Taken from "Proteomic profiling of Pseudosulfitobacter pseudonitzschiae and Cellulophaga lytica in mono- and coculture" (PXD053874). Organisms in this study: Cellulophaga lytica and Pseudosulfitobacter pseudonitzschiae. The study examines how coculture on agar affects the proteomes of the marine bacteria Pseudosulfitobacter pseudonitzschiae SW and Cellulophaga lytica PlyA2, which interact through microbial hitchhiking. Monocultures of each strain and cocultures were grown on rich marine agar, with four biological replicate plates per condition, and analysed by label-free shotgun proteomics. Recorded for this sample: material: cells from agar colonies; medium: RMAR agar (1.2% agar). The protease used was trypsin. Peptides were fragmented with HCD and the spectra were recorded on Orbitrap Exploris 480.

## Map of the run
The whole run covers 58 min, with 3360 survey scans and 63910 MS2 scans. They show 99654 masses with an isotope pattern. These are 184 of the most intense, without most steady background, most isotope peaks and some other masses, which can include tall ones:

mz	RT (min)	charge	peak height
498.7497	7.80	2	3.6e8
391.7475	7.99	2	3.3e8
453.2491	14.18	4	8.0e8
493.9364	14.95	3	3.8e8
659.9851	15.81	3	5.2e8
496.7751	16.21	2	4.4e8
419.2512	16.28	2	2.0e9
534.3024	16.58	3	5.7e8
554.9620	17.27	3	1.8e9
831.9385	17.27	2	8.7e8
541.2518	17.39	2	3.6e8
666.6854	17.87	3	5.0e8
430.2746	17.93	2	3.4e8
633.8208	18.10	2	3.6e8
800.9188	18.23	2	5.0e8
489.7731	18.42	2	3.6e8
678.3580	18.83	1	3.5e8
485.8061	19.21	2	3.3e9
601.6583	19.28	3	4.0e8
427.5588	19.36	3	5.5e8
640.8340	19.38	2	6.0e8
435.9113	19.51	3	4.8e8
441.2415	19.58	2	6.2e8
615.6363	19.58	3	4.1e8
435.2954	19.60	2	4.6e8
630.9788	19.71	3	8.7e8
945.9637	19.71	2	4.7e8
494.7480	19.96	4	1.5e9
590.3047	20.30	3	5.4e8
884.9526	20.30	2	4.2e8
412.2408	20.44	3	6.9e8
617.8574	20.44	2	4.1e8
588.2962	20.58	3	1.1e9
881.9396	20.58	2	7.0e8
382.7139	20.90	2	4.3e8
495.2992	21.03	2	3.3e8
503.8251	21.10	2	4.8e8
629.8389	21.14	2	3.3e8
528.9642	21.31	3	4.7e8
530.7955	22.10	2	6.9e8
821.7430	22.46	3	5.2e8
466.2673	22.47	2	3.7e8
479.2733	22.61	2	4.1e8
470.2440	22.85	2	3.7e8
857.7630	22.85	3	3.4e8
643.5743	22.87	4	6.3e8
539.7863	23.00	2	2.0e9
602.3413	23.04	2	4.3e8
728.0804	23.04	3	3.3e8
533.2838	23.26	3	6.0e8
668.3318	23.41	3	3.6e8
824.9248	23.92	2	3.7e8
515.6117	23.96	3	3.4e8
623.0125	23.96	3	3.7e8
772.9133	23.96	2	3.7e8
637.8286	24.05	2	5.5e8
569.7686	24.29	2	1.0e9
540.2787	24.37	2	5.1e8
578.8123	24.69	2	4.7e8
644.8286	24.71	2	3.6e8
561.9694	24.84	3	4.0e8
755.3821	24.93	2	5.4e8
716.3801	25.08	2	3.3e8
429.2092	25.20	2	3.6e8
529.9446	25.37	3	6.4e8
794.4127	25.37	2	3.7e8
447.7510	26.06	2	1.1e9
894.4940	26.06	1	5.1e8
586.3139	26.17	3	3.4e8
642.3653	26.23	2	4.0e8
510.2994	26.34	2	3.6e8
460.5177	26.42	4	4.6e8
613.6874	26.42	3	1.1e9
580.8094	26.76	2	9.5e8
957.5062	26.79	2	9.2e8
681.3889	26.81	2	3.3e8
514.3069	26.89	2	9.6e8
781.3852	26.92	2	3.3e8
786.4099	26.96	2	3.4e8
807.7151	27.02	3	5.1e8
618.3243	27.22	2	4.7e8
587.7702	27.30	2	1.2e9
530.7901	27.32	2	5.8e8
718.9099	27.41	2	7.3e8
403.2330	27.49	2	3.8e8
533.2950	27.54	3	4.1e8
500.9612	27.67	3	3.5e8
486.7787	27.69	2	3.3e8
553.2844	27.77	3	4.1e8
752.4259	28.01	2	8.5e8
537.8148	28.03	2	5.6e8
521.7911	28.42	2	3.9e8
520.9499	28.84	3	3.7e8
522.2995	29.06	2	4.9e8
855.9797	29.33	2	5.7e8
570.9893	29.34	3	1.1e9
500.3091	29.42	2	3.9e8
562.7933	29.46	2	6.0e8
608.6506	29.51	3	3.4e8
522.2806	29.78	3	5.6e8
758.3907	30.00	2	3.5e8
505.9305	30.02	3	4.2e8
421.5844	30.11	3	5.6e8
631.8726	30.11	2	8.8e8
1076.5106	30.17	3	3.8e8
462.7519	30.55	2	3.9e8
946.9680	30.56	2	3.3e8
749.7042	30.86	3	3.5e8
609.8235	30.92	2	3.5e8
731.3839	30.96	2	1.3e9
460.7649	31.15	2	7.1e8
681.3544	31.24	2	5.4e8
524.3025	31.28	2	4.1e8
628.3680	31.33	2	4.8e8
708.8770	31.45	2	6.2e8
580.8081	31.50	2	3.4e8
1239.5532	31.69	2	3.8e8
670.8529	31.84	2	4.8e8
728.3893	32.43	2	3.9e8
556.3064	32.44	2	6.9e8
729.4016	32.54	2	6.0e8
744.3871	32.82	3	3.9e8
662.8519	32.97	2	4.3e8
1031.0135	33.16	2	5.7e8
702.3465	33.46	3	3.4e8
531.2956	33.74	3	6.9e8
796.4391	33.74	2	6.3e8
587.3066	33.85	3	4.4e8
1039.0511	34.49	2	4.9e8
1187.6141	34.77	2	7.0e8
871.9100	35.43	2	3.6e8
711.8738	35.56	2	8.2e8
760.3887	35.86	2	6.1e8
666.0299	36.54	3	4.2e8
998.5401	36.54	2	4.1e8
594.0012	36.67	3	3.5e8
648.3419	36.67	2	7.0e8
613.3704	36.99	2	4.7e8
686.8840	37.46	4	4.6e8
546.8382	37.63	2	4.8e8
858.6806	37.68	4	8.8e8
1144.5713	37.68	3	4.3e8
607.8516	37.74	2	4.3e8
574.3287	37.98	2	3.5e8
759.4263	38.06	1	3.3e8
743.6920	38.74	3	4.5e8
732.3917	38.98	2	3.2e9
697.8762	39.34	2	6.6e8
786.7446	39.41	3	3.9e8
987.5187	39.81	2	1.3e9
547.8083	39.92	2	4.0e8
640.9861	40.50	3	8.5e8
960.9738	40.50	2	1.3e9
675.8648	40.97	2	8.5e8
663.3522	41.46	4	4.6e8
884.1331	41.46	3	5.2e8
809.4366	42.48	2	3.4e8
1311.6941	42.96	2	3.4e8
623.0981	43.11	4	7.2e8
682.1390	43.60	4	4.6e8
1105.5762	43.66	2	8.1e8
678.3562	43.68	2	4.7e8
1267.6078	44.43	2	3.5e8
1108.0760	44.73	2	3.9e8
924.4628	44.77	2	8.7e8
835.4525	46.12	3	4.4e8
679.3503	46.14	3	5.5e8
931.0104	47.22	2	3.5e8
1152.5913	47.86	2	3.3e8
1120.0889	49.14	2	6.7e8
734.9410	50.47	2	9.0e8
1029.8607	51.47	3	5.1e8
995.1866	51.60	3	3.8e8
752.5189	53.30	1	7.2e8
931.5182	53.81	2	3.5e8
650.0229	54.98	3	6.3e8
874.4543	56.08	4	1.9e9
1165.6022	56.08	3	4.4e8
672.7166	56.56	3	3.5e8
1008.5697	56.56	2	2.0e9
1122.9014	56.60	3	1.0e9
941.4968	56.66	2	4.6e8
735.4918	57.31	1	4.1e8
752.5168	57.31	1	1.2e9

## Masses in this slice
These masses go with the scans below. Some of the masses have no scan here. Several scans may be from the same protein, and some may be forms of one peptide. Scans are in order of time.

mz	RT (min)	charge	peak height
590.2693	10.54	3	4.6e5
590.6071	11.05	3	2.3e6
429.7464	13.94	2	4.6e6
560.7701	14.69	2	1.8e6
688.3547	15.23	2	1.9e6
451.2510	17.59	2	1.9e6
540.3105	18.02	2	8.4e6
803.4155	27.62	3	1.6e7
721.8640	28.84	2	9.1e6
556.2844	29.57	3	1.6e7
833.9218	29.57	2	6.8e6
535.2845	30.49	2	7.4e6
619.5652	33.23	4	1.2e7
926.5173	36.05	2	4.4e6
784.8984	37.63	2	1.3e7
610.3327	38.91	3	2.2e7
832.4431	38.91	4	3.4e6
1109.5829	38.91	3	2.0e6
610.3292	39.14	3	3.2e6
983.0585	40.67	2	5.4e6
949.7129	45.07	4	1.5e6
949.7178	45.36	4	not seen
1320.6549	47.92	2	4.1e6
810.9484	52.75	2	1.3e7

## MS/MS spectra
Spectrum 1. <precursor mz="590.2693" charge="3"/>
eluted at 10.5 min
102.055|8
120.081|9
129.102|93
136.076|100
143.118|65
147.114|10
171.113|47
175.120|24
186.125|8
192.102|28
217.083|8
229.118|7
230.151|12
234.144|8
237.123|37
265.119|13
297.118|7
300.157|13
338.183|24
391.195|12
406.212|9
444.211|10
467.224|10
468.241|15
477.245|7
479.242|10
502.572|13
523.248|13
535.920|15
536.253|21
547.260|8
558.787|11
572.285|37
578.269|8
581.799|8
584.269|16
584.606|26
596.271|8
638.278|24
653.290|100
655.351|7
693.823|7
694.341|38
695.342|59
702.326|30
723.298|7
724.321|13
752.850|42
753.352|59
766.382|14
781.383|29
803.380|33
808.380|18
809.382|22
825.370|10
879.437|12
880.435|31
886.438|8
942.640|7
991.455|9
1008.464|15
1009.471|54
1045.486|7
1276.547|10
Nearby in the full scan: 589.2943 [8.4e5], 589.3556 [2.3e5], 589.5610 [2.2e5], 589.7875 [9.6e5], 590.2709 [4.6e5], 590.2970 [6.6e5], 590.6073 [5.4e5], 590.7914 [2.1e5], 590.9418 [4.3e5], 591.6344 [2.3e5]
Identified fragments: y1 +R at 175.120, y2 +Y at 338.183, y3 +E at 467.224, y4 +E at 596.271, y5 +G at 653.290, y6 +K at 781.383, y6^2 at 391.195, y8 +TY at 1045.486, y8^2 at 523.248, y10^2 +DD at 638.278, y11^2 +K at 702.326, y12^2 +T at 752.850, y13^2 +T at 803.380, y13^3 at 535.920, b2 +YT at 265.119, b6 at 724.321, b7 +T at 825.370, y11-17^2 at 693.823, b10-18^2 at 578.269, a2 at 237.123, p-18^3 at 584.269, p-17^3 at 584.606, internal-KG at 186.125, internal-DT at 217.083, internal-TK at 230.151, internal-KGEE at 444.211, Imm-E at 102.055, Imm-Y at 136.076, y13^3+i at 536.253, y12^2+i at 753.352
Top candidate: YTTKDDTYKGEEYR
Match confidence: 0.90
Probable co-eluting peptide: AVEANPETYGK, charge 2, m/z 589.79; its peaks: y1 at 147.114, b2 at 171.113, b3 at 300.157, y6 at 694.341, y7 at 808.380, y9 at 1008.464

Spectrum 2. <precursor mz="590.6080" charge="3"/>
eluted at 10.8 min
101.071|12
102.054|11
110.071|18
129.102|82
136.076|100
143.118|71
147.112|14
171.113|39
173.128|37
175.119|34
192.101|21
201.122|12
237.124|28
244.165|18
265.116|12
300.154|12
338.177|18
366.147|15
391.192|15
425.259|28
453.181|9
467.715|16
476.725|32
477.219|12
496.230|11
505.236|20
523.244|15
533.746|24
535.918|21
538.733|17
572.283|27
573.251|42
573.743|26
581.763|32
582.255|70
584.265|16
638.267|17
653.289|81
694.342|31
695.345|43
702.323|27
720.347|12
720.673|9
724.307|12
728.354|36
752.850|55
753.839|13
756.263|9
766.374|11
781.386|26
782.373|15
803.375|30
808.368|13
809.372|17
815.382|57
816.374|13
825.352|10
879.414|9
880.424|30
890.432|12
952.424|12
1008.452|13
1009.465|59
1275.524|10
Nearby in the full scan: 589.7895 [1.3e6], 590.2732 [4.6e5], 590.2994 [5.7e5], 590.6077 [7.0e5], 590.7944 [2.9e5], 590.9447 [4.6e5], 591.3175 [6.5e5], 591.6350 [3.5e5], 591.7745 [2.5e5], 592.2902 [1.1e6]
Identified fragments: y1 +R at 175.119, y2 +Y at 338.177, y5 +GEE at 653.289, y6 +K at 781.386, y6^2 at 391.192, y8^2 +TY at 523.244, y10 +DD at 1275.524, y10^2 at 638.267, y11^2 +K at 702.323, y12^2 +T at 752.850, y13^2 +T at 803.375, b2 +YT at 265.116, b6 at 724.307, b7 +T at 825.352, a2 at 237.124, p-18^3 at 584.265, Imm-E at 102.054, Imm-Y at 136.076
Top candidate: YTTKDDTYKGEEYR selected as M+1
Match confidence: 0.99

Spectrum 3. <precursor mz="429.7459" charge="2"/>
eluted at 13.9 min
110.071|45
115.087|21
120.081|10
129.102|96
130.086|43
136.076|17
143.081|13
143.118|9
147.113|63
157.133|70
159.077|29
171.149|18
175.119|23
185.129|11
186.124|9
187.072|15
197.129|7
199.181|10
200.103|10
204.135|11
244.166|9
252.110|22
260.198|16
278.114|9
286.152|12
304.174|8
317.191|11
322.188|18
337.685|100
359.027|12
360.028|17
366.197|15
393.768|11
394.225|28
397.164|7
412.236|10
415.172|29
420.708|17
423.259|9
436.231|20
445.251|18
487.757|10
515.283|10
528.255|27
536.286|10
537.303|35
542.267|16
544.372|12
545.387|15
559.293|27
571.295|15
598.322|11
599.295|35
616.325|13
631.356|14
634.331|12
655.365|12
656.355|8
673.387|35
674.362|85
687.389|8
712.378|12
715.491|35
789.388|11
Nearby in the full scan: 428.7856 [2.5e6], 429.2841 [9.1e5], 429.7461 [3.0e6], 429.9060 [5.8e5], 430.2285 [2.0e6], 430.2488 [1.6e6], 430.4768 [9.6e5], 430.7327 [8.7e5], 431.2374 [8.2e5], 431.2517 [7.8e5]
Identified fragments: y1 +K at 147.113, y2 +L at 260.198, y3 +Y at 423.259, y4 +N at 537.303, y5 +H at 674.362, y5^2 at 337.685, y6^2 +L at 394.225, b2 +AL at 185.129, b3 +H at 322.188, b4 +N at 436.231, b5 +Y at 599.295, b6 +L at 712.378, y1-18 at 129.102, y1-17 at 130.086, b3-18 at 304.174, a2 at 157.133, a5 at 571.295, internal-HN at 252.110, internal-NY at 278.114, internal-HNY at 415.172, internal-LHNY at 528.255, Imm-H at 110.071, Imm-Y at 136.076
Top candidate: ALHNYLK
Match confidence: 0.99
Probable co-eluting peptide: KSGEITLNGAAAR, charge 3, m/z 429.91; its peaks: y1 at 175.119, y3 at 317.191, y5 at 445.251, b5 at 515.283, y6 at 559.293

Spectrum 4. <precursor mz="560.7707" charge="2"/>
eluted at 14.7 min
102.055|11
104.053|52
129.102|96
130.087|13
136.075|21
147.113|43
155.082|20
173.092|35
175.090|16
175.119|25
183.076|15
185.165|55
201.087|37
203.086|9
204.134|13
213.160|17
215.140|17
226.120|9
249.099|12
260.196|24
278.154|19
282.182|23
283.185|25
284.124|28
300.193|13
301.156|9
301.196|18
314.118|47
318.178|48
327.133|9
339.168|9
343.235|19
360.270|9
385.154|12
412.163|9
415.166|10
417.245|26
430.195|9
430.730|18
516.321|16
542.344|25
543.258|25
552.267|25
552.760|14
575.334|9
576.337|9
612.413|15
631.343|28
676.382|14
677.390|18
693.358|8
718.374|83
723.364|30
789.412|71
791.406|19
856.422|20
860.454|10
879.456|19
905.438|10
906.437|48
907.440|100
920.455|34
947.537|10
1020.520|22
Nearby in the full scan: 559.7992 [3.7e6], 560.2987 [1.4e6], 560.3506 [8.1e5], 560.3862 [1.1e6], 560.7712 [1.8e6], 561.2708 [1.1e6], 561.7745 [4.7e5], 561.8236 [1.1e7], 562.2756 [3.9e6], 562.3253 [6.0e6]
Identified fragments: y1 +K at 147.113, y3 +GN at 318.178, y4 +V at 417.245, y5 +V at 516.321, y6 +D at 631.343, y7 +S at 718.374, y8 +A at 789.412, y9 +M at 920.455, b2 +EA at 201.087, y1-18 at 129.102, y1-17 at 130.087, y3-17 at 301.156, b2-18 at 183.076, b3-18 at 314.118, b4-18 at 385.154, a1 at 102.055, a2 at 173.092, Imm-M at 104.053
Top candidate: EAMASDVVGNK
Match confidence: 0.99

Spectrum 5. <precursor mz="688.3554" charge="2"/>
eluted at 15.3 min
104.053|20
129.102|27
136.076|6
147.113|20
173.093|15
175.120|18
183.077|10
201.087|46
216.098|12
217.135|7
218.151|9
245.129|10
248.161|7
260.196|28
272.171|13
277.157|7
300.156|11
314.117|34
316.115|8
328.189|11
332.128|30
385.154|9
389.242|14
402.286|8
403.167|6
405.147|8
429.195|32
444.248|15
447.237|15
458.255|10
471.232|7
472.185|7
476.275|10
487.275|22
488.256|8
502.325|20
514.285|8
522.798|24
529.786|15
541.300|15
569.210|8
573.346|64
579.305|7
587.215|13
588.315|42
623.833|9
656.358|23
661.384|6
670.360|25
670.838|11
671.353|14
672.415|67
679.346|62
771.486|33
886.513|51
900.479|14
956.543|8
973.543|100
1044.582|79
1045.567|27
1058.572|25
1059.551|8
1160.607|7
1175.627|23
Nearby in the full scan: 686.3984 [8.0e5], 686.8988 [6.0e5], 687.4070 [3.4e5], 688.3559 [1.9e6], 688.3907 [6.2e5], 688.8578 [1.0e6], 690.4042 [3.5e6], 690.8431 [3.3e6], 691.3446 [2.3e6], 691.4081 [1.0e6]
Against scan 4, the neutral mass is about 255.17 Da heavier. Shared peaks include scan 4's b2. Moved by the same mass: that scan's y1 to 402.286 (y3 here), y3 to 573.346 (y5 here), y4 to 672.415 (y6 here), y5 to 771.486 (y7 here), y6 to 886.513 (y8 here).
Identified fragments: y1 +R at 175.120, y3 +KV at 402.286, y5 +GN at 573.346, y6 +V at 672.415, y7 +V at 771.486, y8 +D at 886.513, y9 +S at 973.543, y9^2 at 487.275, y10 +A at 1044.582, y10^2 at 522.798, y11 +M at 1175.627, y11^2 at 588.315, y12^2 +A at 623.833, b2 +EA at 201.087, b3 +M at 332.128, b4 +A at 403.167, y10-17^2 at 514.285, y11-18^2 at 579.305, b2-18 at 183.077, b3-18 at 314.117, b4-18 at 385.154, b5-18 at 472.185, b6-18 at 587.215, a2 at 173.093, p-18^2 at 679.346, internal-MASD at 405.147, Imm-M at 104.053
Top candidate: EAMASDVVGNKVR
Match confidence: 0.99

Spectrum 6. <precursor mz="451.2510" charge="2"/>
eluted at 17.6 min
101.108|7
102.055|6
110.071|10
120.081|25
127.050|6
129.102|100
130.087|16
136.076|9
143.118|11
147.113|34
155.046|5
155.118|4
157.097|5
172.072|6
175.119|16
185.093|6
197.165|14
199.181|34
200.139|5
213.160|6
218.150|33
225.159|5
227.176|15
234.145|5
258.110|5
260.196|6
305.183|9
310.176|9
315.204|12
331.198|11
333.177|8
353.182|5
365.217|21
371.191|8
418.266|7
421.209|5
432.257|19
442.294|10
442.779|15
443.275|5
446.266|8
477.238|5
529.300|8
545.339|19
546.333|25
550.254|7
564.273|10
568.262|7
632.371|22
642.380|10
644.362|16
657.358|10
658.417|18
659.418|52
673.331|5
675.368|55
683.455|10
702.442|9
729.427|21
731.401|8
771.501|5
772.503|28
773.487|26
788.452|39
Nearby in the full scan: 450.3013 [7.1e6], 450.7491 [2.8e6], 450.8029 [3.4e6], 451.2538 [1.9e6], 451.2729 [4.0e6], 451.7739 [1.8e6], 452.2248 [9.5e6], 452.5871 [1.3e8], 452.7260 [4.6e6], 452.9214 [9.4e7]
Identified fragments: y1 +R at 175.119, y4 +GSI at 432.257, y5 +L at 545.339, y6 +S at 632.371, y7 +P at 729.427, y7^2 at 365.217, b2 +GN at 172.072, b2-17 at 155.046
Top candidate: GNPSLGSIR selected as M+1
Match confidence: 0.90
Probable co-eluting peptide: LLEQIASK, charge 2, m/z 451.27; its peaks: y1 at 147.113, b2 at 227.176, y2 at 234.145, y3 at 305.183, y4 at 418.266, y6 at 675.368, y7 at 788.452

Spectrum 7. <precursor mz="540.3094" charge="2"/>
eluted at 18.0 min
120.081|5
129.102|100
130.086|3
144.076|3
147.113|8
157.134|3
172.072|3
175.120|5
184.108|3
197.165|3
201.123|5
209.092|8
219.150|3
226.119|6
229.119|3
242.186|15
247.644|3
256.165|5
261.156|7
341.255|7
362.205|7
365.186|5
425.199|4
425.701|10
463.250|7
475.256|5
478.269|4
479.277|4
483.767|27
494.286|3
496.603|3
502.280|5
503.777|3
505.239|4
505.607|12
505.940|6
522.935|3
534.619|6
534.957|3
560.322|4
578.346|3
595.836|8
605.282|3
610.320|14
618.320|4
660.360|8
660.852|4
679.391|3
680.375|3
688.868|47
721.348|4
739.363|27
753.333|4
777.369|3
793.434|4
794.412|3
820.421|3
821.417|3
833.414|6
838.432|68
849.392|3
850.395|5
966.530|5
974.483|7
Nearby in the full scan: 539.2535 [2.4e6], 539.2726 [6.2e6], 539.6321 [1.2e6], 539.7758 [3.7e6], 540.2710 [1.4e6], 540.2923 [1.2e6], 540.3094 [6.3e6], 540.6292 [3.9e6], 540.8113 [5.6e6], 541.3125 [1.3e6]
Identified fragments: y1 +K at 147.113, y2 +N at 261.156, y3 +T at 362.205, y4 +T at 463.250, y5 +F at 610.320, y6 +E at 739.363, y7 +V at 838.432, y8 +K at 966.530, y8^2 at 483.767, b2 +LK at 242.186, b3 +V at 341.255, y1-18 at 129.102, y1-17 at 130.086, y6-18 at 721.348, y7-18 at 820.421, y8-17^2 at 475.256, Imm-F at 120.081
Top candidate: LKVEFTTNK
Match confidence: 0.99

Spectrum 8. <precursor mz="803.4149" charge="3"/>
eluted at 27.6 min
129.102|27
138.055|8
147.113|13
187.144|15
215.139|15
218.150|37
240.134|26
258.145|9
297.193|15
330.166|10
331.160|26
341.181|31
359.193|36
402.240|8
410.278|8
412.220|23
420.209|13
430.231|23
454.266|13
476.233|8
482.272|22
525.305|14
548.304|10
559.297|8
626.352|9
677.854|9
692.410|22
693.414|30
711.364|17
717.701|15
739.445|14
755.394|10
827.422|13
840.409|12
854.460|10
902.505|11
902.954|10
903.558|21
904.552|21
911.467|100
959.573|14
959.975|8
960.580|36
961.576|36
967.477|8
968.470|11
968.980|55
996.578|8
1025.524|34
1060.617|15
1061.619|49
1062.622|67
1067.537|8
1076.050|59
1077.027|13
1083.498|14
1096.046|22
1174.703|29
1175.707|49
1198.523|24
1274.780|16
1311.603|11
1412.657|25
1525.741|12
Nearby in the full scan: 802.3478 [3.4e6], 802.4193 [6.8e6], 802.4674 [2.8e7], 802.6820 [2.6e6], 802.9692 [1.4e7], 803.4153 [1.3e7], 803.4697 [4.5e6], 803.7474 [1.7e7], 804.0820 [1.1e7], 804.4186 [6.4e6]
Identified fragments: y1 +K at 147.113, y2 +A at 218.150, y4 +SD at 420.209, y5 +K at 548.304, y6 +Y at 711.364, y7 +E at 840.409, y8 +Q at 968.470, y9 +D at 1083.498, y10 +D at 1198.523, y11 +I at 1311.603, y12 +T at 1412.657, y13 +I at 1525.741, y14^2 +K at 827.422, y16^2 +PA at 911.467, y17^2 +D at 968.980, y18^2 +I at 1025.524, y19^2 +T at 1076.050, y19^3 at 717.701, b3 +GSI at 258.145, b4 +T at 359.193, b8 at 755.394, b10 +KI at 996.578, b20^2 at 1096.046, y1-18 at 129.102, y16-17^2 at 902.954, y17-18^2 at 959.975, y19-17^2 at 1067.537, b3-18 at 240.134, b4-18 at 341.181, b5-18 at 454.266, internal-IT-28 at 187.144, internal-IT at 215.139, internal-PAK at 297.193, internal-TID at 330.166, internal-PAKI at 410.278, internal-DPAK at 412.220
Top candidate: GSITIDPAKITIDDQEYKSDAK
Match confidence: 0.99
Probable co-eluting peptide: TTGAVITGPIPLPTHK, charge 2, m/z 801.97; its peaks: b4 at 331.160, b5 at 430.231, y4 at 482.272, y6 at 692.410, y9 at 959.573, y10 at 1060.617

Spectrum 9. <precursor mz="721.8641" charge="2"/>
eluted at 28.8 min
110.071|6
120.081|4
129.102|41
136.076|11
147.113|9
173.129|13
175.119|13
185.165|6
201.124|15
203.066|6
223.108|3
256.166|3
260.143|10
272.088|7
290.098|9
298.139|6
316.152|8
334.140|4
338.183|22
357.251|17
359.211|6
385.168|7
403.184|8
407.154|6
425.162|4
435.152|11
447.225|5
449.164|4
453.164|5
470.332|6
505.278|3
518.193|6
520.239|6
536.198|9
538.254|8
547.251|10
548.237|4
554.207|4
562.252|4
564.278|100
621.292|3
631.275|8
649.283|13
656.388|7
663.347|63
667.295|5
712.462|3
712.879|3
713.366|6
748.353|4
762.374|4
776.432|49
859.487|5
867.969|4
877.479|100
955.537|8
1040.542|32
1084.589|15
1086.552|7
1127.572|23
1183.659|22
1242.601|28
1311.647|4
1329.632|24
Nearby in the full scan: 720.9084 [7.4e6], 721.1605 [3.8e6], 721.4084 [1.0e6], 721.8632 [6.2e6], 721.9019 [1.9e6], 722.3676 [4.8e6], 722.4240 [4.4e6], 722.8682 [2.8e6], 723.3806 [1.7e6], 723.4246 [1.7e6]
Identified fragments: y1 +R at 175.119, y2 +Y at 338.183, y4 +PE at 564.278, y5 +V at 663.347, y6 +I at 776.432, y7 +T at 877.479, y8 +Y at 1040.542, y9 +S at 1127.572, y10 +D at 1242.601, y11 +S at 1329.632, b2 +IS at 201.124, b3 +D at 316.152, b4 +S at 403.184, b6 +YT at 667.295, y4-17 at 547.251, b3-18 at 298.139, b4-18 at 385.168, b5-18 at 548.237, b6-18 at 649.283, b7-18 at 762.374, a2 at 173.129, internal-SD at 203.066, internal-SDS-18 at 272.088, internal-SDS at 290.098, internal-SDSY at 453.164, Imm-Y at 136.076
Top candidate: ISDSYTIVPEYR
Match confidence: 0.99

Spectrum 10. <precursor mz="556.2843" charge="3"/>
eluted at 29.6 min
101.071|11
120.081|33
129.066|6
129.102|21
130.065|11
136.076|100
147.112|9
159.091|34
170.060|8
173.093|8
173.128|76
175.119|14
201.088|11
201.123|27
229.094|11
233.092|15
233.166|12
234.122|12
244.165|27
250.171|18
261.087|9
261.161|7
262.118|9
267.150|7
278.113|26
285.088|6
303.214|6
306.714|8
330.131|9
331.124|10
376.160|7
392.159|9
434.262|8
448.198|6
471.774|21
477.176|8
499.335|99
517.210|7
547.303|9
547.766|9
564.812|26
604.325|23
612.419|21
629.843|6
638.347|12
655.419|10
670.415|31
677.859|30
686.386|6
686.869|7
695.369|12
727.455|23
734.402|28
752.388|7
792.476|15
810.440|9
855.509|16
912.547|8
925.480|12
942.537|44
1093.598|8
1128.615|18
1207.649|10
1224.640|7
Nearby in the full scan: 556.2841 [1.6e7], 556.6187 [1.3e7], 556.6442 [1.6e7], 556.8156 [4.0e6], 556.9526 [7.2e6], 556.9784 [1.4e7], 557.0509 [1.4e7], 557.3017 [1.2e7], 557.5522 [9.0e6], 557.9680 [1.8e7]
Identified fragments: y1 +R at 175.119, y2 +K at 303.214, y4 +PV at 499.335, y4^2 at 250.171, y5 +I at 612.419, y5^2 at 306.714, y7 +QD at 855.509, y8 +S at 942.537, y8^2 at 471.774, y9 +W at 1128.615, y9^2 at 564.812, y10^2 +F at 638.347, y11^2 +N at 695.369, y12^2 +N at 752.388, b2 +YN at 278.113, b3 +N at 392.159, b2-17 at 261.087, internal-NN at 229.094, internal-NF-28 at 234.122, internal-NF at 262.118, internal-SQD at 331.124, internal-NNF at 376.160, internal-NFW at 448.198, Imm-Q at 101.071, Imm-F at 120.081, Imm-Y at 136.076, Imm-W at 159.091
Top candidate: YNNFWSQDIPVKR
Match confidence: 0.99
Probable co-eluting peptide: TVLFNSDVHVGLAAPK, charge 3, m/z 556.65; its peaks: y1 at 147.112, b2 at 201.123, y2 at 244.165, y7 at 655.419, y8 at 792.476, y11 at 1093.598, y12 at 1207.649

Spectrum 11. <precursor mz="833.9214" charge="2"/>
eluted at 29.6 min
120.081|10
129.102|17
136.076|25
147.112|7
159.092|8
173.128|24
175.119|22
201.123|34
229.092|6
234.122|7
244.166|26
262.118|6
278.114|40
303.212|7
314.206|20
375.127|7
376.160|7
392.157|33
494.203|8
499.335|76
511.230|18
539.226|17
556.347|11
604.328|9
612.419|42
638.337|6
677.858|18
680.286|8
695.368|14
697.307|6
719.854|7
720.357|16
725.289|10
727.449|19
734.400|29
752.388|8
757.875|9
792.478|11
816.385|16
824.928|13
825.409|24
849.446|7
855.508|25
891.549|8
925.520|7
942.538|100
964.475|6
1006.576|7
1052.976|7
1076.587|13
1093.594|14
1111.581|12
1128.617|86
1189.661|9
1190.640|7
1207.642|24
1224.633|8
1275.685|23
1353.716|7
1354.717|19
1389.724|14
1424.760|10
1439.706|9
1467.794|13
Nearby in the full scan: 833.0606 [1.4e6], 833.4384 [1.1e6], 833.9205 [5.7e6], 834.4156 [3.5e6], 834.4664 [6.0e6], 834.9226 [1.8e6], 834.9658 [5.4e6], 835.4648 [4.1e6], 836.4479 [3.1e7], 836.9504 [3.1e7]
Same neutral mass as scan 10, at another charge and at about the same time. The peaks in common include scan 10's y2, y4, y5, y7, y8, y9, y11^2 and y12^2.
Identified fragments: y1 +R at 175.119, y2 +K at 303.212, y4 +PV at 499.335, y5 +I at 612.419, y6 +D at 727.449, y7 +Q at 855.508, y8 +S at 942.538, y9 +W at 1128.617, y10 +F at 1275.685, y11 +N at 1389.724, y11^2 at 695.368, y12^2 +N at 752.388, b2 +YN at 278.114, b3 +N at 392.157, b4 +F at 539.226, y9-17 at 1111.581, b3-17 at 375.127, a4 at 511.230, p-17^2 at 825.409, internal-NN at 229.092, internal-NF-28 at 234.122, internal-NF at 262.118, internal-NNF at 376.160, Imm-F at 120.081, Imm-Y at 136.076, Imm-W at 159.092
Top candidate: YNNFWSQDIPVKR
Match confidence: 0.99
Probable co-eluting peptide: TVLFNSDVHVGLAAPK, charge 2, m/z 834.46; its peaks: y1 at 147.112, b2 at 201.123, y2 at 244.166, b3 at 314.206, y6 at 556.347, y8 at 792.478, y11 at 1093.594, y12 at 1207.642, b13 at 1353.716, y13 at 1354.717, b14 at 1424.760, y14 at 1467.794

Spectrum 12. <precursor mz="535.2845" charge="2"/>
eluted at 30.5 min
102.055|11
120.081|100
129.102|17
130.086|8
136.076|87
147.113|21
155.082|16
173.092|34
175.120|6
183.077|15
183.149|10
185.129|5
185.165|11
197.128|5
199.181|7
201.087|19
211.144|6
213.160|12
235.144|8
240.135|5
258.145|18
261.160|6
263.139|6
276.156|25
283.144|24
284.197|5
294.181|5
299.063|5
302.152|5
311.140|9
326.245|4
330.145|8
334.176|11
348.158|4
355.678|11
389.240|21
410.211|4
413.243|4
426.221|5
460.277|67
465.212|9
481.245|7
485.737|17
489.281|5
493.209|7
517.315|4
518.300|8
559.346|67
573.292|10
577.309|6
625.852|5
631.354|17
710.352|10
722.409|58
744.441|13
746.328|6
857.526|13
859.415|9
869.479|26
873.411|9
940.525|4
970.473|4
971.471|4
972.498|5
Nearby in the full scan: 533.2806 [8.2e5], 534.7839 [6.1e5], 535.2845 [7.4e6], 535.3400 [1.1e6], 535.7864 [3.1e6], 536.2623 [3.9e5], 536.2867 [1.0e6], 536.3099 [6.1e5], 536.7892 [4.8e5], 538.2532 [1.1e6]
Identified fragments: y1 +K at 147.113, y2 +E at 276.156, y3 +L at 389.240, y4 +A at 460.277, y5 +V at 559.346, y6 +Y at 722.409, y7 +F at 869.479, b2 +EA at 201.087, b3 +F at 348.158, y1-18 at 129.102, y1-17 at 130.086, y2-18 at 258.145, b2-18 at 183.077, b3-18 at 330.145, b4-18 at 493.209, a1 at 102.055, a2 at 173.092, internal-AL at 185.129, internal-YV-28 at 235.144, internal-YV at 263.139, internal-FY-28 at 283.144, internal-VAL at 284.197, internal-FY at 311.140, internal-YVA at 334.176, internal-FYV at 410.211, internal-VALE at 413.243, internal-AFYV at 481.245, Imm-F at 120.081, Imm-Y at 136.076
Top candidate: EAFYVALEK
Match confidence: 0.99
Probable co-eluting peptide: IVILAAGIGSR, charge 2, m/z 535.34; its peaks: y1 at 175.120, b2 at 213.160, b3 at 326.245, y5 at 489.281, y7 at 631.354, y8 at 744.441, y9 at 857.526

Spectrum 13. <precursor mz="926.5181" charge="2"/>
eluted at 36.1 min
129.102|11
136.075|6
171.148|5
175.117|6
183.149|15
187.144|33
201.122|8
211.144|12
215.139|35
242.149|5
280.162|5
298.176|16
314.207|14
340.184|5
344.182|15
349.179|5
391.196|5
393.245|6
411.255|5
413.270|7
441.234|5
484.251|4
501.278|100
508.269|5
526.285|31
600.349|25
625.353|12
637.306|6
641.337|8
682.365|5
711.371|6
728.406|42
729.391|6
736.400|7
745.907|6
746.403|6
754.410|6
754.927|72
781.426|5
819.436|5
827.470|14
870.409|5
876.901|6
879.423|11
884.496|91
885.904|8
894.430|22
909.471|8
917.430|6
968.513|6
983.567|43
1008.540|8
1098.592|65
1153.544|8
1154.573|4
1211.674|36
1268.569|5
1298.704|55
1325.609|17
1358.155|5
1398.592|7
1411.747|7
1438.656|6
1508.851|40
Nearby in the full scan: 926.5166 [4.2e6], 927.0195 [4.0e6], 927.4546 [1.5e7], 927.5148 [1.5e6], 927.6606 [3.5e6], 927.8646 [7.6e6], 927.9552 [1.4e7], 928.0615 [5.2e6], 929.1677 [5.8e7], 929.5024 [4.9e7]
Identified fragments: y1 +R at 175.117, y4 +PTQ at 501.278, y5 +V at 600.349, y6 +Q at 728.406, y7 +V at 827.470, y8 +G at 884.496, y9 +V at 983.567, y10 +D at 1098.592, y11 +L at 1211.674, y12 +S at 1298.704, y14 +PL at 1508.851, y14^2 at 754.927, y15^2 +E at 819.436, b2 +TL at 215.139, b3 +E at 344.182, b4 +P at 441.234, y4-17 at 484.251, y6-17 at 711.371, y12-17^2 at 641.337, y14-17^2 at 746.403, a2 at 187.144, internal-PL-28 at 183.149, internal-LS at 201.122, internal-PL at 211.144, internal-PLS at 298.176, internal-LSL at 314.207, internal-PLSLD at 526.285, internal-PLSLDV at 625.353
Top candidate: TLEPLSLDVGVQVPTQR
Match confidence: 0.99

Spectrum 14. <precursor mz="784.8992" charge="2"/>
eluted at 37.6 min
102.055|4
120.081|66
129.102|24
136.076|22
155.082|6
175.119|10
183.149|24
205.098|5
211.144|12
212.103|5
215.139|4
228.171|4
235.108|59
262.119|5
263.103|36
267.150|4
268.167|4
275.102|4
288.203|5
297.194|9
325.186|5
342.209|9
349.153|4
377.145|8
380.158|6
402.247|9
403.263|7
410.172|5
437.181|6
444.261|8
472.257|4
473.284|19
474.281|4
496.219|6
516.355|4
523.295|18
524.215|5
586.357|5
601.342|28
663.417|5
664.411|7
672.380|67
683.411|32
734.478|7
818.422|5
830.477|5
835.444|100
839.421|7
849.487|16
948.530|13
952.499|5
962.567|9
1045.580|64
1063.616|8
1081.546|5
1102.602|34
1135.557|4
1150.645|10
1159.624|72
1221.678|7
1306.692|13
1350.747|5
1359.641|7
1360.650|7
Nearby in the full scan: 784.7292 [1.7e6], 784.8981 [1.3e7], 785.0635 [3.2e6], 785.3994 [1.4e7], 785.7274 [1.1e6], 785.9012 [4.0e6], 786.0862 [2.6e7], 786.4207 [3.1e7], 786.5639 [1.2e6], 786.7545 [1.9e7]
Identified fragments: y1 +R at 175.119, y2 +L at 288.203, y3 +N at 402.247, y4 +A at 473.284, y5 +Q at 601.342, y6 +A at 672.380, y7 +Y at 835.444, y8 +I at 948.530, y9 +P at 1045.580, y9^2 at 523.295, y10 +G at 1102.602, y11 +G at 1159.624, y12 +F at 1306.692, b2 +DF at 263.103, b3 +F at 410.172, b5 +GG at 524.215, y7-17 at 818.422, a2 at 235.108, a5 at 496.219, internal-GP at 155.082, internal-PI-28 at 183.149, internal-FG at 205.098, internal-PI at 211.144, internal-GGP at 212.103, internal-FGG at 262.119, internal-GPI at 268.167, internal-GGPI at 325.186, Imm-F at 120.081, Imm-Y at 136.076
Top candidate: DFFGGPIYAQANLR
Match confidence: 0.99

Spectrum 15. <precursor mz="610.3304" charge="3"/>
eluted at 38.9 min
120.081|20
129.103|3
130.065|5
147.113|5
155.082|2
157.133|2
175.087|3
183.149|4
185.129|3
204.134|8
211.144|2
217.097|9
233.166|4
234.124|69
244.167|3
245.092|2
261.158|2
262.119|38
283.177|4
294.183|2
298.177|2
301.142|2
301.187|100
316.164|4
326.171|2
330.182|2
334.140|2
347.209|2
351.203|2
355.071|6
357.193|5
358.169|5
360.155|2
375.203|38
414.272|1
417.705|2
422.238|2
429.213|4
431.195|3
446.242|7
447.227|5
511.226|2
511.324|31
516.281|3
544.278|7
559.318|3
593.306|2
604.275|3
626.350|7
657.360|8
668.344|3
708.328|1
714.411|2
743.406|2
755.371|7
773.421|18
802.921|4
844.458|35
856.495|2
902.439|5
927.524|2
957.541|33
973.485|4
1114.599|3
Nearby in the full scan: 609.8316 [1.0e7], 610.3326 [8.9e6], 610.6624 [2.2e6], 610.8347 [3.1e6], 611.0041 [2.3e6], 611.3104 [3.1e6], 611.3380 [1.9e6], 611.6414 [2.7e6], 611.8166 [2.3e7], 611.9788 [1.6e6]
Identified fragments: y1 +K at 147.113, y2 +P at 244.167, y5 +YFN at 668.344, y6 +S at 755.371, y7 +F at 902.439, y8 +A at 973.485, b4 at 446.242, b5 +I at 559.318, b7 +PS at 743.406, b8 +I at 856.495, b9 +A at 927.524, y1-18 at 129.103, b4-17 at 429.213, Imm-F at 120.081
Top candidate: GKYPIPSIAFSYFNPK
Match confidence: 0.90
Probable co-eluting peptide: NFLAFDPIPGK, charge 2, m/z 609.83; its peaks: y2 at 204.134, b2 at 262.119, y3 at 301.187, b3 at 375.203, y4 at 414.272, y5 at 511.324, b5 at 593.306, y6 at 626.350, y7 at 773.421, y8 at 844.458, y9 at 957.541

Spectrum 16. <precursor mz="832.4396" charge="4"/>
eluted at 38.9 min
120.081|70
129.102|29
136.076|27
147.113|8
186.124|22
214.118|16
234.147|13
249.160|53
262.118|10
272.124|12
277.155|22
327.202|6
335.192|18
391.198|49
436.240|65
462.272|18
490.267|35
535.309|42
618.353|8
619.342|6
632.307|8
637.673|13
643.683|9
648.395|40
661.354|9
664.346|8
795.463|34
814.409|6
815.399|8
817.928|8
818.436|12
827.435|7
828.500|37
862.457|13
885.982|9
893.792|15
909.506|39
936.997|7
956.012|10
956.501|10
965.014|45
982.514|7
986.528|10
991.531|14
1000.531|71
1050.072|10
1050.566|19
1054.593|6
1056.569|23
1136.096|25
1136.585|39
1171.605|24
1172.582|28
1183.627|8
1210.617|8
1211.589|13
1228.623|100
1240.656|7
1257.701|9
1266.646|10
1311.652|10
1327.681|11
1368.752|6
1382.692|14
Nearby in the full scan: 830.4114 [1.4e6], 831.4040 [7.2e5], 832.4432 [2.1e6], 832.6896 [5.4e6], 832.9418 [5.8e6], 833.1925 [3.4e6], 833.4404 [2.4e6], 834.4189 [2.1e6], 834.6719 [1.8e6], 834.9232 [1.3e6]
Identified fragments: y1 +K at 147.113, y2 +S at 234.147, y3 +T at 335.192, y4 +T at 436.240, y5 +V at 535.309, y6 +L at 648.395, y7 +F at 795.463, y8 +N at 909.506, y9 +F at 1056.569, y10 +D at 1171.605, y11 +G at 1228.623, y12 +V at 1327.681, y12^2 at 664.346, b2 +YI at 277.155, b3 +N at 391.198, b4 +V at 490.267, b5 +K at 618.353, b7 +PL at 828.500, b9 +PE at 1054.593, b10 +E at 1183.627, b11 +G at 1240.656, b12 +K at 1368.752, b16^2 at 885.982, b18^2 +TG at 965.014, b18^3 at 643.683, b19^2 +A at 1000.531, b20^2 +V at 1050.072, b22^2 +GD at 1136.096, b24^2 +FN at 1266.646, b25^3 +F at 893.792, y1-18 at 129.102, y11-18 at 1210.617, y11-17 at 1211.589, b18-18^2 at 956.012, b18-17^2 at 956.501, b19-18^2 at 991.531, a2 at 249.160, a4 at 462.272, internal-GK at 186.124, internal-NV at 214.118, internal-FN at 262.118, internal-VGD at 272.124, internal-INV at 327.202, Imm-F at 120.081, Imm-Y at 136.076, b20^2+i at 1050.566
Top candidate: YINVKPLPEEGKPASFTGAVGDFNFLVTTSK
Match confidence: 0.99

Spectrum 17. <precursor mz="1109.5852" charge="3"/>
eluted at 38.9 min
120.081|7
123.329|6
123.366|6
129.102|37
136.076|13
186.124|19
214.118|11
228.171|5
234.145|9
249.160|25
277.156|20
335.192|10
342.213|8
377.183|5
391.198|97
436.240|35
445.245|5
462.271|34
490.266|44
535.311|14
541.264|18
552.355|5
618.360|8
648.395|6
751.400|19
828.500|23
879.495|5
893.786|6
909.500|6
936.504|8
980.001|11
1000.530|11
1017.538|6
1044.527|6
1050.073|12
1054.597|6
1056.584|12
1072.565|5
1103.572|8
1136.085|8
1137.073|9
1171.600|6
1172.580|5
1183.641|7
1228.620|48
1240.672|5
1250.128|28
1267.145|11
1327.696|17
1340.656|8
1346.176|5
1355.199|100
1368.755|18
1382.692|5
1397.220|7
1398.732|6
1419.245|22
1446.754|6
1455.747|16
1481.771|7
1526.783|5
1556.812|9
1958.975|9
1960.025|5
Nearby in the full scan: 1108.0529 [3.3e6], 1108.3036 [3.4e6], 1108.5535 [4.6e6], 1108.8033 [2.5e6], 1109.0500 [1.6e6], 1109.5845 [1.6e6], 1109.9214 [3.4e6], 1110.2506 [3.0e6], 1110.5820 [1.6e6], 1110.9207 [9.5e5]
The same neutral mass as scan 16, at another charge and at about the same time. The peaks in common include scan 16's y4, y5, y6, y8, y9, y10, y11 and y12.
Identified fragments: y2 +SK at 234.145, y3 +T at 335.192, y4 +T at 436.240, y5 +V at 535.311, y6 +L at 648.395, y8 +NF at 909.500, y9 +F at 1056.584, y10 +D at 1171.600, y11 +G at 1228.620, y12 +V at 1327.696, y13 +A at 1398.732, y14 +G at 1455.747, y15 +T at 1556.812, y19 at 1958.975, y19^2 at 980.001, y21^2 +GK at 1072.565, y22^2 +E at 1137.073, y24^2 +PE at 1250.128, y26^2 +PL at 1355.199, y27^2 +K at 1419.245, y29^3 +NV at 1017.538, b2 +YI at 277.156, b3 +N at 391.198, b4 +V at 490.266, b5 +K at 618.360, b7 +PL at 828.500, b9 +PE at 1054.597, b10 +E at 1183.641, b11 +G at 1240.672, b12 +K at 1368.755, b17^2 at 936.504, b19^2 +GA at 1000.530, b20^2 +V at 1050.073, b22^2 +GD at 1136.085, y1-18 at 129.102, y26-18^2 at 1346.176, a2 at 249.160, a4 at 462.271, p-18^3 at 1103.572, internal-GK at 186.124, internal-NV at 214.118, internal-VK at 228.171, internal-NVK at 342.213, internal-FTGA at 377.183, internal-PEEGK at 541.264, Imm-F at 120.081, Imm-Y at 136.076
Top candidate: YINVKPLPEEGKPASFTGAVGDFNFLVTTSK
Match confidence: 0.99

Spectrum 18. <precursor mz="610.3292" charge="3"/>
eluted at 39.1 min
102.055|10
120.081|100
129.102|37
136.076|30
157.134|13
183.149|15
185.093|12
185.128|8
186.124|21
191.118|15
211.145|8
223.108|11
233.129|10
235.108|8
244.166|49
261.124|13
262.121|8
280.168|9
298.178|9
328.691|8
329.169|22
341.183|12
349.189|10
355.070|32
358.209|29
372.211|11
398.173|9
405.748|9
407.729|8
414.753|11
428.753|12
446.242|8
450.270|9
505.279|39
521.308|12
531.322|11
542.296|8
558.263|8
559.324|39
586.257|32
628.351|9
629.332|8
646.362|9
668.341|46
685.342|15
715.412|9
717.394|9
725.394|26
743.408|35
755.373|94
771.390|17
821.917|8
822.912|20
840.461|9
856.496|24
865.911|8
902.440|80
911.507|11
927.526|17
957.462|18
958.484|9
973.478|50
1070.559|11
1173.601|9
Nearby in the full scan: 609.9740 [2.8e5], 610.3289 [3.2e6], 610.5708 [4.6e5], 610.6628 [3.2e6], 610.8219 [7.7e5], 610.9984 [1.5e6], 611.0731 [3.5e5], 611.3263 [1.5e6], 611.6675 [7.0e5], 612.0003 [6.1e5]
The same precursor as scan 15 and at about the same time. Recurring here: scan 15's b7, b8, b9, y2, y5, y6, y7 and y8.
Identified fragments: y2 +PK at 244.166, y3 +N at 358.209, y4 +F at 505.279, y5 +Y at 668.341, y6 +S at 755.373, y7 +F at 902.440, y8 +A at 973.478, y10 +SI at 1173.601, b2 +GK at 186.124, b3 +Y at 349.189, b4 +P at 446.242, b5 +I at 559.324, b5^2 at 280.168, b6^2 +P at 328.691, b7 +S at 743.408, b7^2 at 372.211, b8 +I at 856.496, b8^2 at 428.753, b9 +A at 927.526, y1-18 at 129.102, y3-17 at 341.183, b5-17 at 542.296, b7-18 at 725.394, a7 at 715.412, internal-IA-28 at 157.134, internal-PI-28 at 183.149, internal-PS at 185.093, internal-IA at 185.128, internal-PI at 211.145, internal-YP-28 at 233.129, internal-FS at 235.108, internal-YP at 261.124, internal-FN at 262.121, internal-IPS at 298.178, internal-FSY at 398.173, Imm-F at 120.081, Imm-Y at 136.076
Top candidate: GKYPIPSIAFSYFNPK
Match confidence: 0.99

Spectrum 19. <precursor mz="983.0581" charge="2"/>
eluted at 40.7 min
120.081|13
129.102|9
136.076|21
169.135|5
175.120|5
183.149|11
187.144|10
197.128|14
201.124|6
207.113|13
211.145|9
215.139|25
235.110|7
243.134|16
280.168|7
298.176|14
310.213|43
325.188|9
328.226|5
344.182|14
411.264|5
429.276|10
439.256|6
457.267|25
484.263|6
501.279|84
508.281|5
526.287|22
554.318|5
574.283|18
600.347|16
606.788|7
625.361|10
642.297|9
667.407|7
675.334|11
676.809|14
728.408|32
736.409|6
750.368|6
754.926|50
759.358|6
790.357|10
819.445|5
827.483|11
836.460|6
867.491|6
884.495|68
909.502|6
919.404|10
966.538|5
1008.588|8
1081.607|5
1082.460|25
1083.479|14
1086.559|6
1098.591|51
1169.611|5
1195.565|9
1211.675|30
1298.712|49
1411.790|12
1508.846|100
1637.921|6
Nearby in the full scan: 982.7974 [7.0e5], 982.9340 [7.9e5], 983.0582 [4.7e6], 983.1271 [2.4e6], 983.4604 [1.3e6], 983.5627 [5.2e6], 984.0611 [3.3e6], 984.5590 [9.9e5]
Compared with scan 13, the neutral mass is about 113.08 Da heavier. Shared peaks include scan 13's y7, y8, y10, y11, y12, y14, y14^2 and y15^2. Moved by the same mass: scan 13's b2 to 328.226 (b3 here), b3 to 457.267 (b4 here), b4 to 554.318 (b5 here).
Identified fragments: y1 +R at 175.120, y4 +PTQ at 501.279, y5 +V at 600.347, y6 +Q at 728.408, y7 +V at 827.483, y8 +G at 884.495, y10 +DV at 1098.591, y11 +L at 1211.675, y12 +S at 1298.712, y13 +L at 1411.790, y14 +P at 1508.846, y14^2 at 754.926, y15^2 +E at 819.445, b2 +LT at 215.139, b3 +L at 328.226, b4 +E at 457.267, b5 +P at 554.318, b6 +L at 667.407, b10 at 1081.607, y9-17 at 966.538, b2-18 at 197.128, b3-18 at 310.213, b4-18 at 439.256, a2 at 187.144, internal-PL-28 at 183.149, internal-LS at 201.124, internal-PL at 211.145, internal-LE at 243.134, internal-PLS-18 at 280.168, internal-PLS at 298.176, internal-QVP at 325.188, internal-TLE at 344.182, internal-PLSL at 411.264, internal-PLSLD at 526.287, internal-PLSLDV at 625.361
Top candidate: LTLEPLSLDVGVQVPTQR
Match confidence: 0.99
Probable co-eluting peptide: YAPDSYLQHELEASFIYEDTPDQSK, charge 3, m/z 982.79; its peaks: b2 at 235.110, y5 at 574.283, y6 at 675.334, y7 at 790.357, y8 at 919.404, y9 at 1082.460

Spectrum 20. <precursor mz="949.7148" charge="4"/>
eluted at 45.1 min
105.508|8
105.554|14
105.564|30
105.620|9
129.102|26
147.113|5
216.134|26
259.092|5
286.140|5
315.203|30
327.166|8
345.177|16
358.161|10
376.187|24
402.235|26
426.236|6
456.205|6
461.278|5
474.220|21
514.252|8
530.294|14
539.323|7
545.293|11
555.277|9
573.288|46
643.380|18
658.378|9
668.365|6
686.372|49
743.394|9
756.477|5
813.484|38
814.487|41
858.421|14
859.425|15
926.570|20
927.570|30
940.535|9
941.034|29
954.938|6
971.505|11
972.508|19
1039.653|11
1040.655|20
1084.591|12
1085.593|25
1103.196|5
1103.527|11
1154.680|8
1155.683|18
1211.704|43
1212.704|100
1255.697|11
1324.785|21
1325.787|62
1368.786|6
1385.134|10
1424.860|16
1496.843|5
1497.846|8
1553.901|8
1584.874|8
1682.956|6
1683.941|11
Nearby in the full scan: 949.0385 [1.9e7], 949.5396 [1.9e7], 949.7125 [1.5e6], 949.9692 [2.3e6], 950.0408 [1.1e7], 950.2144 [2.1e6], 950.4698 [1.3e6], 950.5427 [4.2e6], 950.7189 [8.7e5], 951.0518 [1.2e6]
Identified fragments: y1 +K at 147.113, y17^2 at 954.938, y25^2 at 1385.134, y30^3 at 1103.196, b3 +LFD at 376.187, y1-18 at 129.102, y30^3+i at 1103.527
Top candidate: LFDIPTLNLPGSLEVYDPEHDEKVTTSYTGMEGK
Match confidence: 0.60
Probable co-eluting peptide: SKEEVIGDIIGLLQSPAK, charge 2, m/z 949.04; its peaks: b2 at 216.134, y3 at 315.203, b3 at 345.177, y4 at 402.235, b4 at 474.220, y5 at 530.294, b5 at 573.288, y6 at 643.380, b6 at 686.372, b7 at 743.394, y8 at 813.484, b8 at 858.421, y9 at 926.570, b9 at 971.505, y10 at 1039.653, b10 at 1084.591, y11 at 1154.680, y12 at 1211.704, y13 at 1324.785

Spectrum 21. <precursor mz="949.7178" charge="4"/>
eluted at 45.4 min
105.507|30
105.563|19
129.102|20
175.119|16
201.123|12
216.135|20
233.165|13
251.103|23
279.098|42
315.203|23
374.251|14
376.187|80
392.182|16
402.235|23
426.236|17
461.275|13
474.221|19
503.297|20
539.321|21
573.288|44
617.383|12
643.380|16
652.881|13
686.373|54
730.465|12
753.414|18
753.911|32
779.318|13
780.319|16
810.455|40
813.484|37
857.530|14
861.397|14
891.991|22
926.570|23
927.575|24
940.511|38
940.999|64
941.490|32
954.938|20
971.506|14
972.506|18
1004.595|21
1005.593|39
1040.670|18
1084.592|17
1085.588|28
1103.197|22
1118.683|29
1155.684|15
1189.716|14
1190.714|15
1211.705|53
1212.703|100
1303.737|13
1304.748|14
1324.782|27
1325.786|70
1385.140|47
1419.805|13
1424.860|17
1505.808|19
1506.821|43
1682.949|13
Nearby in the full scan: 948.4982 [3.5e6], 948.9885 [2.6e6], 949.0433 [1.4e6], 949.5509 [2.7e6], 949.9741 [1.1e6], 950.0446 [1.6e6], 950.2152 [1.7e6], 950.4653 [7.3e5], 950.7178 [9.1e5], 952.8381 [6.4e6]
Identified fragments: y17^2 at 954.938, y25^2 at 1385.140, y30^3 at 1103.197, b3 +LFD at 376.187, y1-18 at 129.102, a2 at 233.165
Top candidate: LFDIPTLNLPGSLEVYDPEHDEKVTTSYTGMEGK
Match confidence: 0.60
Probable co-eluting peptide: SKEEVIGDIIGLLQSPAK, charge 2, m/z 949.04; its peaks: b2 at 216.135, y3 at 315.203, y4 at 402.235, b4 at 474.221, b5 at 573.288, y6 at 643.380, b6 at 686.373, y8 at 813.484, y9 at 926.570, b9 at 971.506, b10 at 1084.592, y12 at 1211.705, y13 at 1324.782

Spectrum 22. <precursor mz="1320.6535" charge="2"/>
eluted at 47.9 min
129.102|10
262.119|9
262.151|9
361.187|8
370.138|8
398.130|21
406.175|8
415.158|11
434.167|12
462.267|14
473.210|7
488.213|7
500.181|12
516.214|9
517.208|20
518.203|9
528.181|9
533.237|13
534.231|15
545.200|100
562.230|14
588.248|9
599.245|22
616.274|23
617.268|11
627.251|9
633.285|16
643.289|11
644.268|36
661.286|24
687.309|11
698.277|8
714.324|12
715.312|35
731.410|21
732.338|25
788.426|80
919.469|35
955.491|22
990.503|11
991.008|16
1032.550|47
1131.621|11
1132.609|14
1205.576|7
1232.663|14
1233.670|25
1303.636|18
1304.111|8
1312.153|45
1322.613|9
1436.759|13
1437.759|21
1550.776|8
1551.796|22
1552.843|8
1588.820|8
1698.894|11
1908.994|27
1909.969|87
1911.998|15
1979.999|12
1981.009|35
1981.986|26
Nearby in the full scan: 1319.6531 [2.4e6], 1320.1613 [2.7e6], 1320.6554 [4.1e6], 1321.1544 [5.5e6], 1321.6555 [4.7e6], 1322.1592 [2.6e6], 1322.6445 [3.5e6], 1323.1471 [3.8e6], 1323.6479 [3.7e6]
Identified fragments: y2 +SR at 262.151, y4 +SI at 462.267, y7 +PAT at 731.410, y8 +G at 788.426, y9 +M at 919.469, y10 +L at 1032.550, y11 +V at 1131.621, y12 +T at 1232.663, y14 +GF at 1436.759, y19 at 1979.999, y19^2 at 990.503, b4 at 415.158, b5 +F at 562.230, b6 +V at 661.286, b7 +A at 732.338, b4-17 at 398.130, b5-17 at 545.200, b6-18 at 643.289, b6-17 at 644.268, b7-18 at 714.324, b7-17 at 715.312, a5 at 534.231, internal-NF at 262.119, internal-NFV at 361.187, internal-GDNF at 434.167, y19^2+i at 991.008, y14+i at 1437.759
Top candidate: QGDNFVAPNFNGFTVLMGPATSISR
Match confidence: 0.99

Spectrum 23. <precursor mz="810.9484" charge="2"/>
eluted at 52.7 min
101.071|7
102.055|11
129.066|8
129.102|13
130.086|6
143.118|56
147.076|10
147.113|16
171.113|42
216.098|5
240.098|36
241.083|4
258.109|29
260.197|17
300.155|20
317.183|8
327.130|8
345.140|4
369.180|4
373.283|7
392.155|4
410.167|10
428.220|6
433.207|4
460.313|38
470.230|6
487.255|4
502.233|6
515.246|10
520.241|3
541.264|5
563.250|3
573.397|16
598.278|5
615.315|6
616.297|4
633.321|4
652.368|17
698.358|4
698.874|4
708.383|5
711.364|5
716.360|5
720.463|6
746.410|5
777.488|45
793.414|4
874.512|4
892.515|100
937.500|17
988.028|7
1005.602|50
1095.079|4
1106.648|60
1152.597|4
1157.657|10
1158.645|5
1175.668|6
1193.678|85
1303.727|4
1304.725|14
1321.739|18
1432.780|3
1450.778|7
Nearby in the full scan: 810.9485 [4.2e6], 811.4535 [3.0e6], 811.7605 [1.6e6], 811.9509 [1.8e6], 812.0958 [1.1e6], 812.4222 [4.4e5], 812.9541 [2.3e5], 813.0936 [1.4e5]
Identified fragments: y1 +K at 147.113, y2 +L at 260.197, y3 +L at 373.283, y4 +S at 460.313, y5 +I at 573.397, y6 +F at 720.463, y7 +G at 777.488, y8 +D at 892.515, y9 +I at 1005.602, y10 +T at 1106.648, y11 +S at 1193.678, y12 +Q at 1321.739, y13 +E at 1450.778, b2 +GI at 171.113, b3 +E at 300.155, b5 +QS at 515.246, b6 +T at 616.297, y1-18 at 129.102, y1-17 at 130.086, y8-18 at 874.512, y11-18 at 1175.668, y12-18 at 1303.727, y12-18^2 at 652.368, y13-18 at 1432.780, b6-18 at 598.278, b7-18 at 711.364, a2 at 143.118, a5 at 487.255, internal-QS at 216.098, internal-EQ-18 at 240.098, internal-EQ at 258.109, internal-EQS-18 at 327.130, internal-EQS at 345.140, internal-IDGF at 433.207, Imm-Q at 101.071, Imm-E at 102.055
Top candidate: GIEQSTIDGFISLLK
Match confidence: 0.99

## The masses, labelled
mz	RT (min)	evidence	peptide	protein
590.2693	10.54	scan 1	YTTKDDTYKGEEYR	Aerotolerance-related exported protein (F0RFM5)
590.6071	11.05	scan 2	YTTKDDTYKGEEYR selected as M+1	Aerotolerance-related exported protein (F0RFM5)
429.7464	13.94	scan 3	ALHNYLK	Aerotolerance-related exported protein (F0RFM5)
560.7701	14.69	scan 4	EAMASDVVGNK	Aerotolerance-related exported protein (F0RFM5)
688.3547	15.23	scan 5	EAMASDVVGNKVR	Aerotolerance-related exported protein (F0RFM5)
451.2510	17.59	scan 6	GNPSLGSIR selected as M+1	-
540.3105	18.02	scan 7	LKVEFTTNK	Aerotolerance-related exported protein (F0RFM5)
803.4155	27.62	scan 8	GSITIDPAKITIDDQEYKSDAK	Aerotolerance-related exported protein (F0RFM5)
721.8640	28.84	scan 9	ISDSYTIVPEYR	Aerotolerance-related exported protein (F0RFM5)
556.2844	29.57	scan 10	YNNFWSQDIPVKR	Aerotolerance-related exported protein (F0RFM5)
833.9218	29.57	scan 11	YNNFWSQDIPVKR	Aerotolerance-related exported protein (F0RFM5)
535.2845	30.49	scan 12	EAFYVALEK	Aerotolerance-related exported protein (F0RFM5)
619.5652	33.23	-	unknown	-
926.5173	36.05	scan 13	TLEPLSLDVGVQVPTQR	Aerotolerance-related exported protein (F0RFM5)
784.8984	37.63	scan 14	DFFGGPIYAQANLR	Aerotolerance-related exported protein (F0RFM5)
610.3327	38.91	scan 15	GKYPIPSIAFSYFNPK	Aerotolerance-related exported protein (F0RFM5)
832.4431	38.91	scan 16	YINVKPLPEEGKPASFTGAVGDFNFLVTTSK	Aerotolerance-related exported protein (F0RFM5)
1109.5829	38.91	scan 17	YINVKPLPEEGKPASFTGAVGDFNFLVTTSK	Aerotolerance-related exported protein (F0RFM5)
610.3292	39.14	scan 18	GKYPIPSIAFSYFNPK	Aerotolerance-related exported protein (F0RFM5)
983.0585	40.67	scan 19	LTLEPLSLDVGVQVPTQR	Aerotolerance-related exported protein (F0RFM5)
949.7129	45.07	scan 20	LFDIPTLNLPGSLEVYDPEHDEKVTTSYTGMEGK (uncertain)	Aerotolerance-related exported protein (F0RFM5), if the peptide is right
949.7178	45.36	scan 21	LFDIPTLNLPGSLEVYDPEHDEKVTTSYTGMEGK (uncertain)	Aerotolerance-related exported protein (F0RFM5), if the peptide is right
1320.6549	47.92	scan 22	QGDNFVAPNFNGFTVLMGPATSISR	Aerotolerance-related exported protein (F0RFM5)
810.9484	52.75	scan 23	GIEQSTIDGFISLLK	Aerotolerance-related exported protein (F0RFM5)

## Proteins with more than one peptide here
- Scans 1, 2, 3, 4, 5, 7, 8, 9, 10, 11, 12, 13, 14, 15, 16, 17, 18, 19, 22 and 23: 16 peptides of Aerotolerance-related exported protein (Celly_1145, F0RFM5). These scans cover residues 43-76, 99-120, 187-213, 230-247, 249-262, 269-299, 356-383, 474-486, 507-522 and 545-559 of its 592 residues. Scans 20 and 21 may belong here too.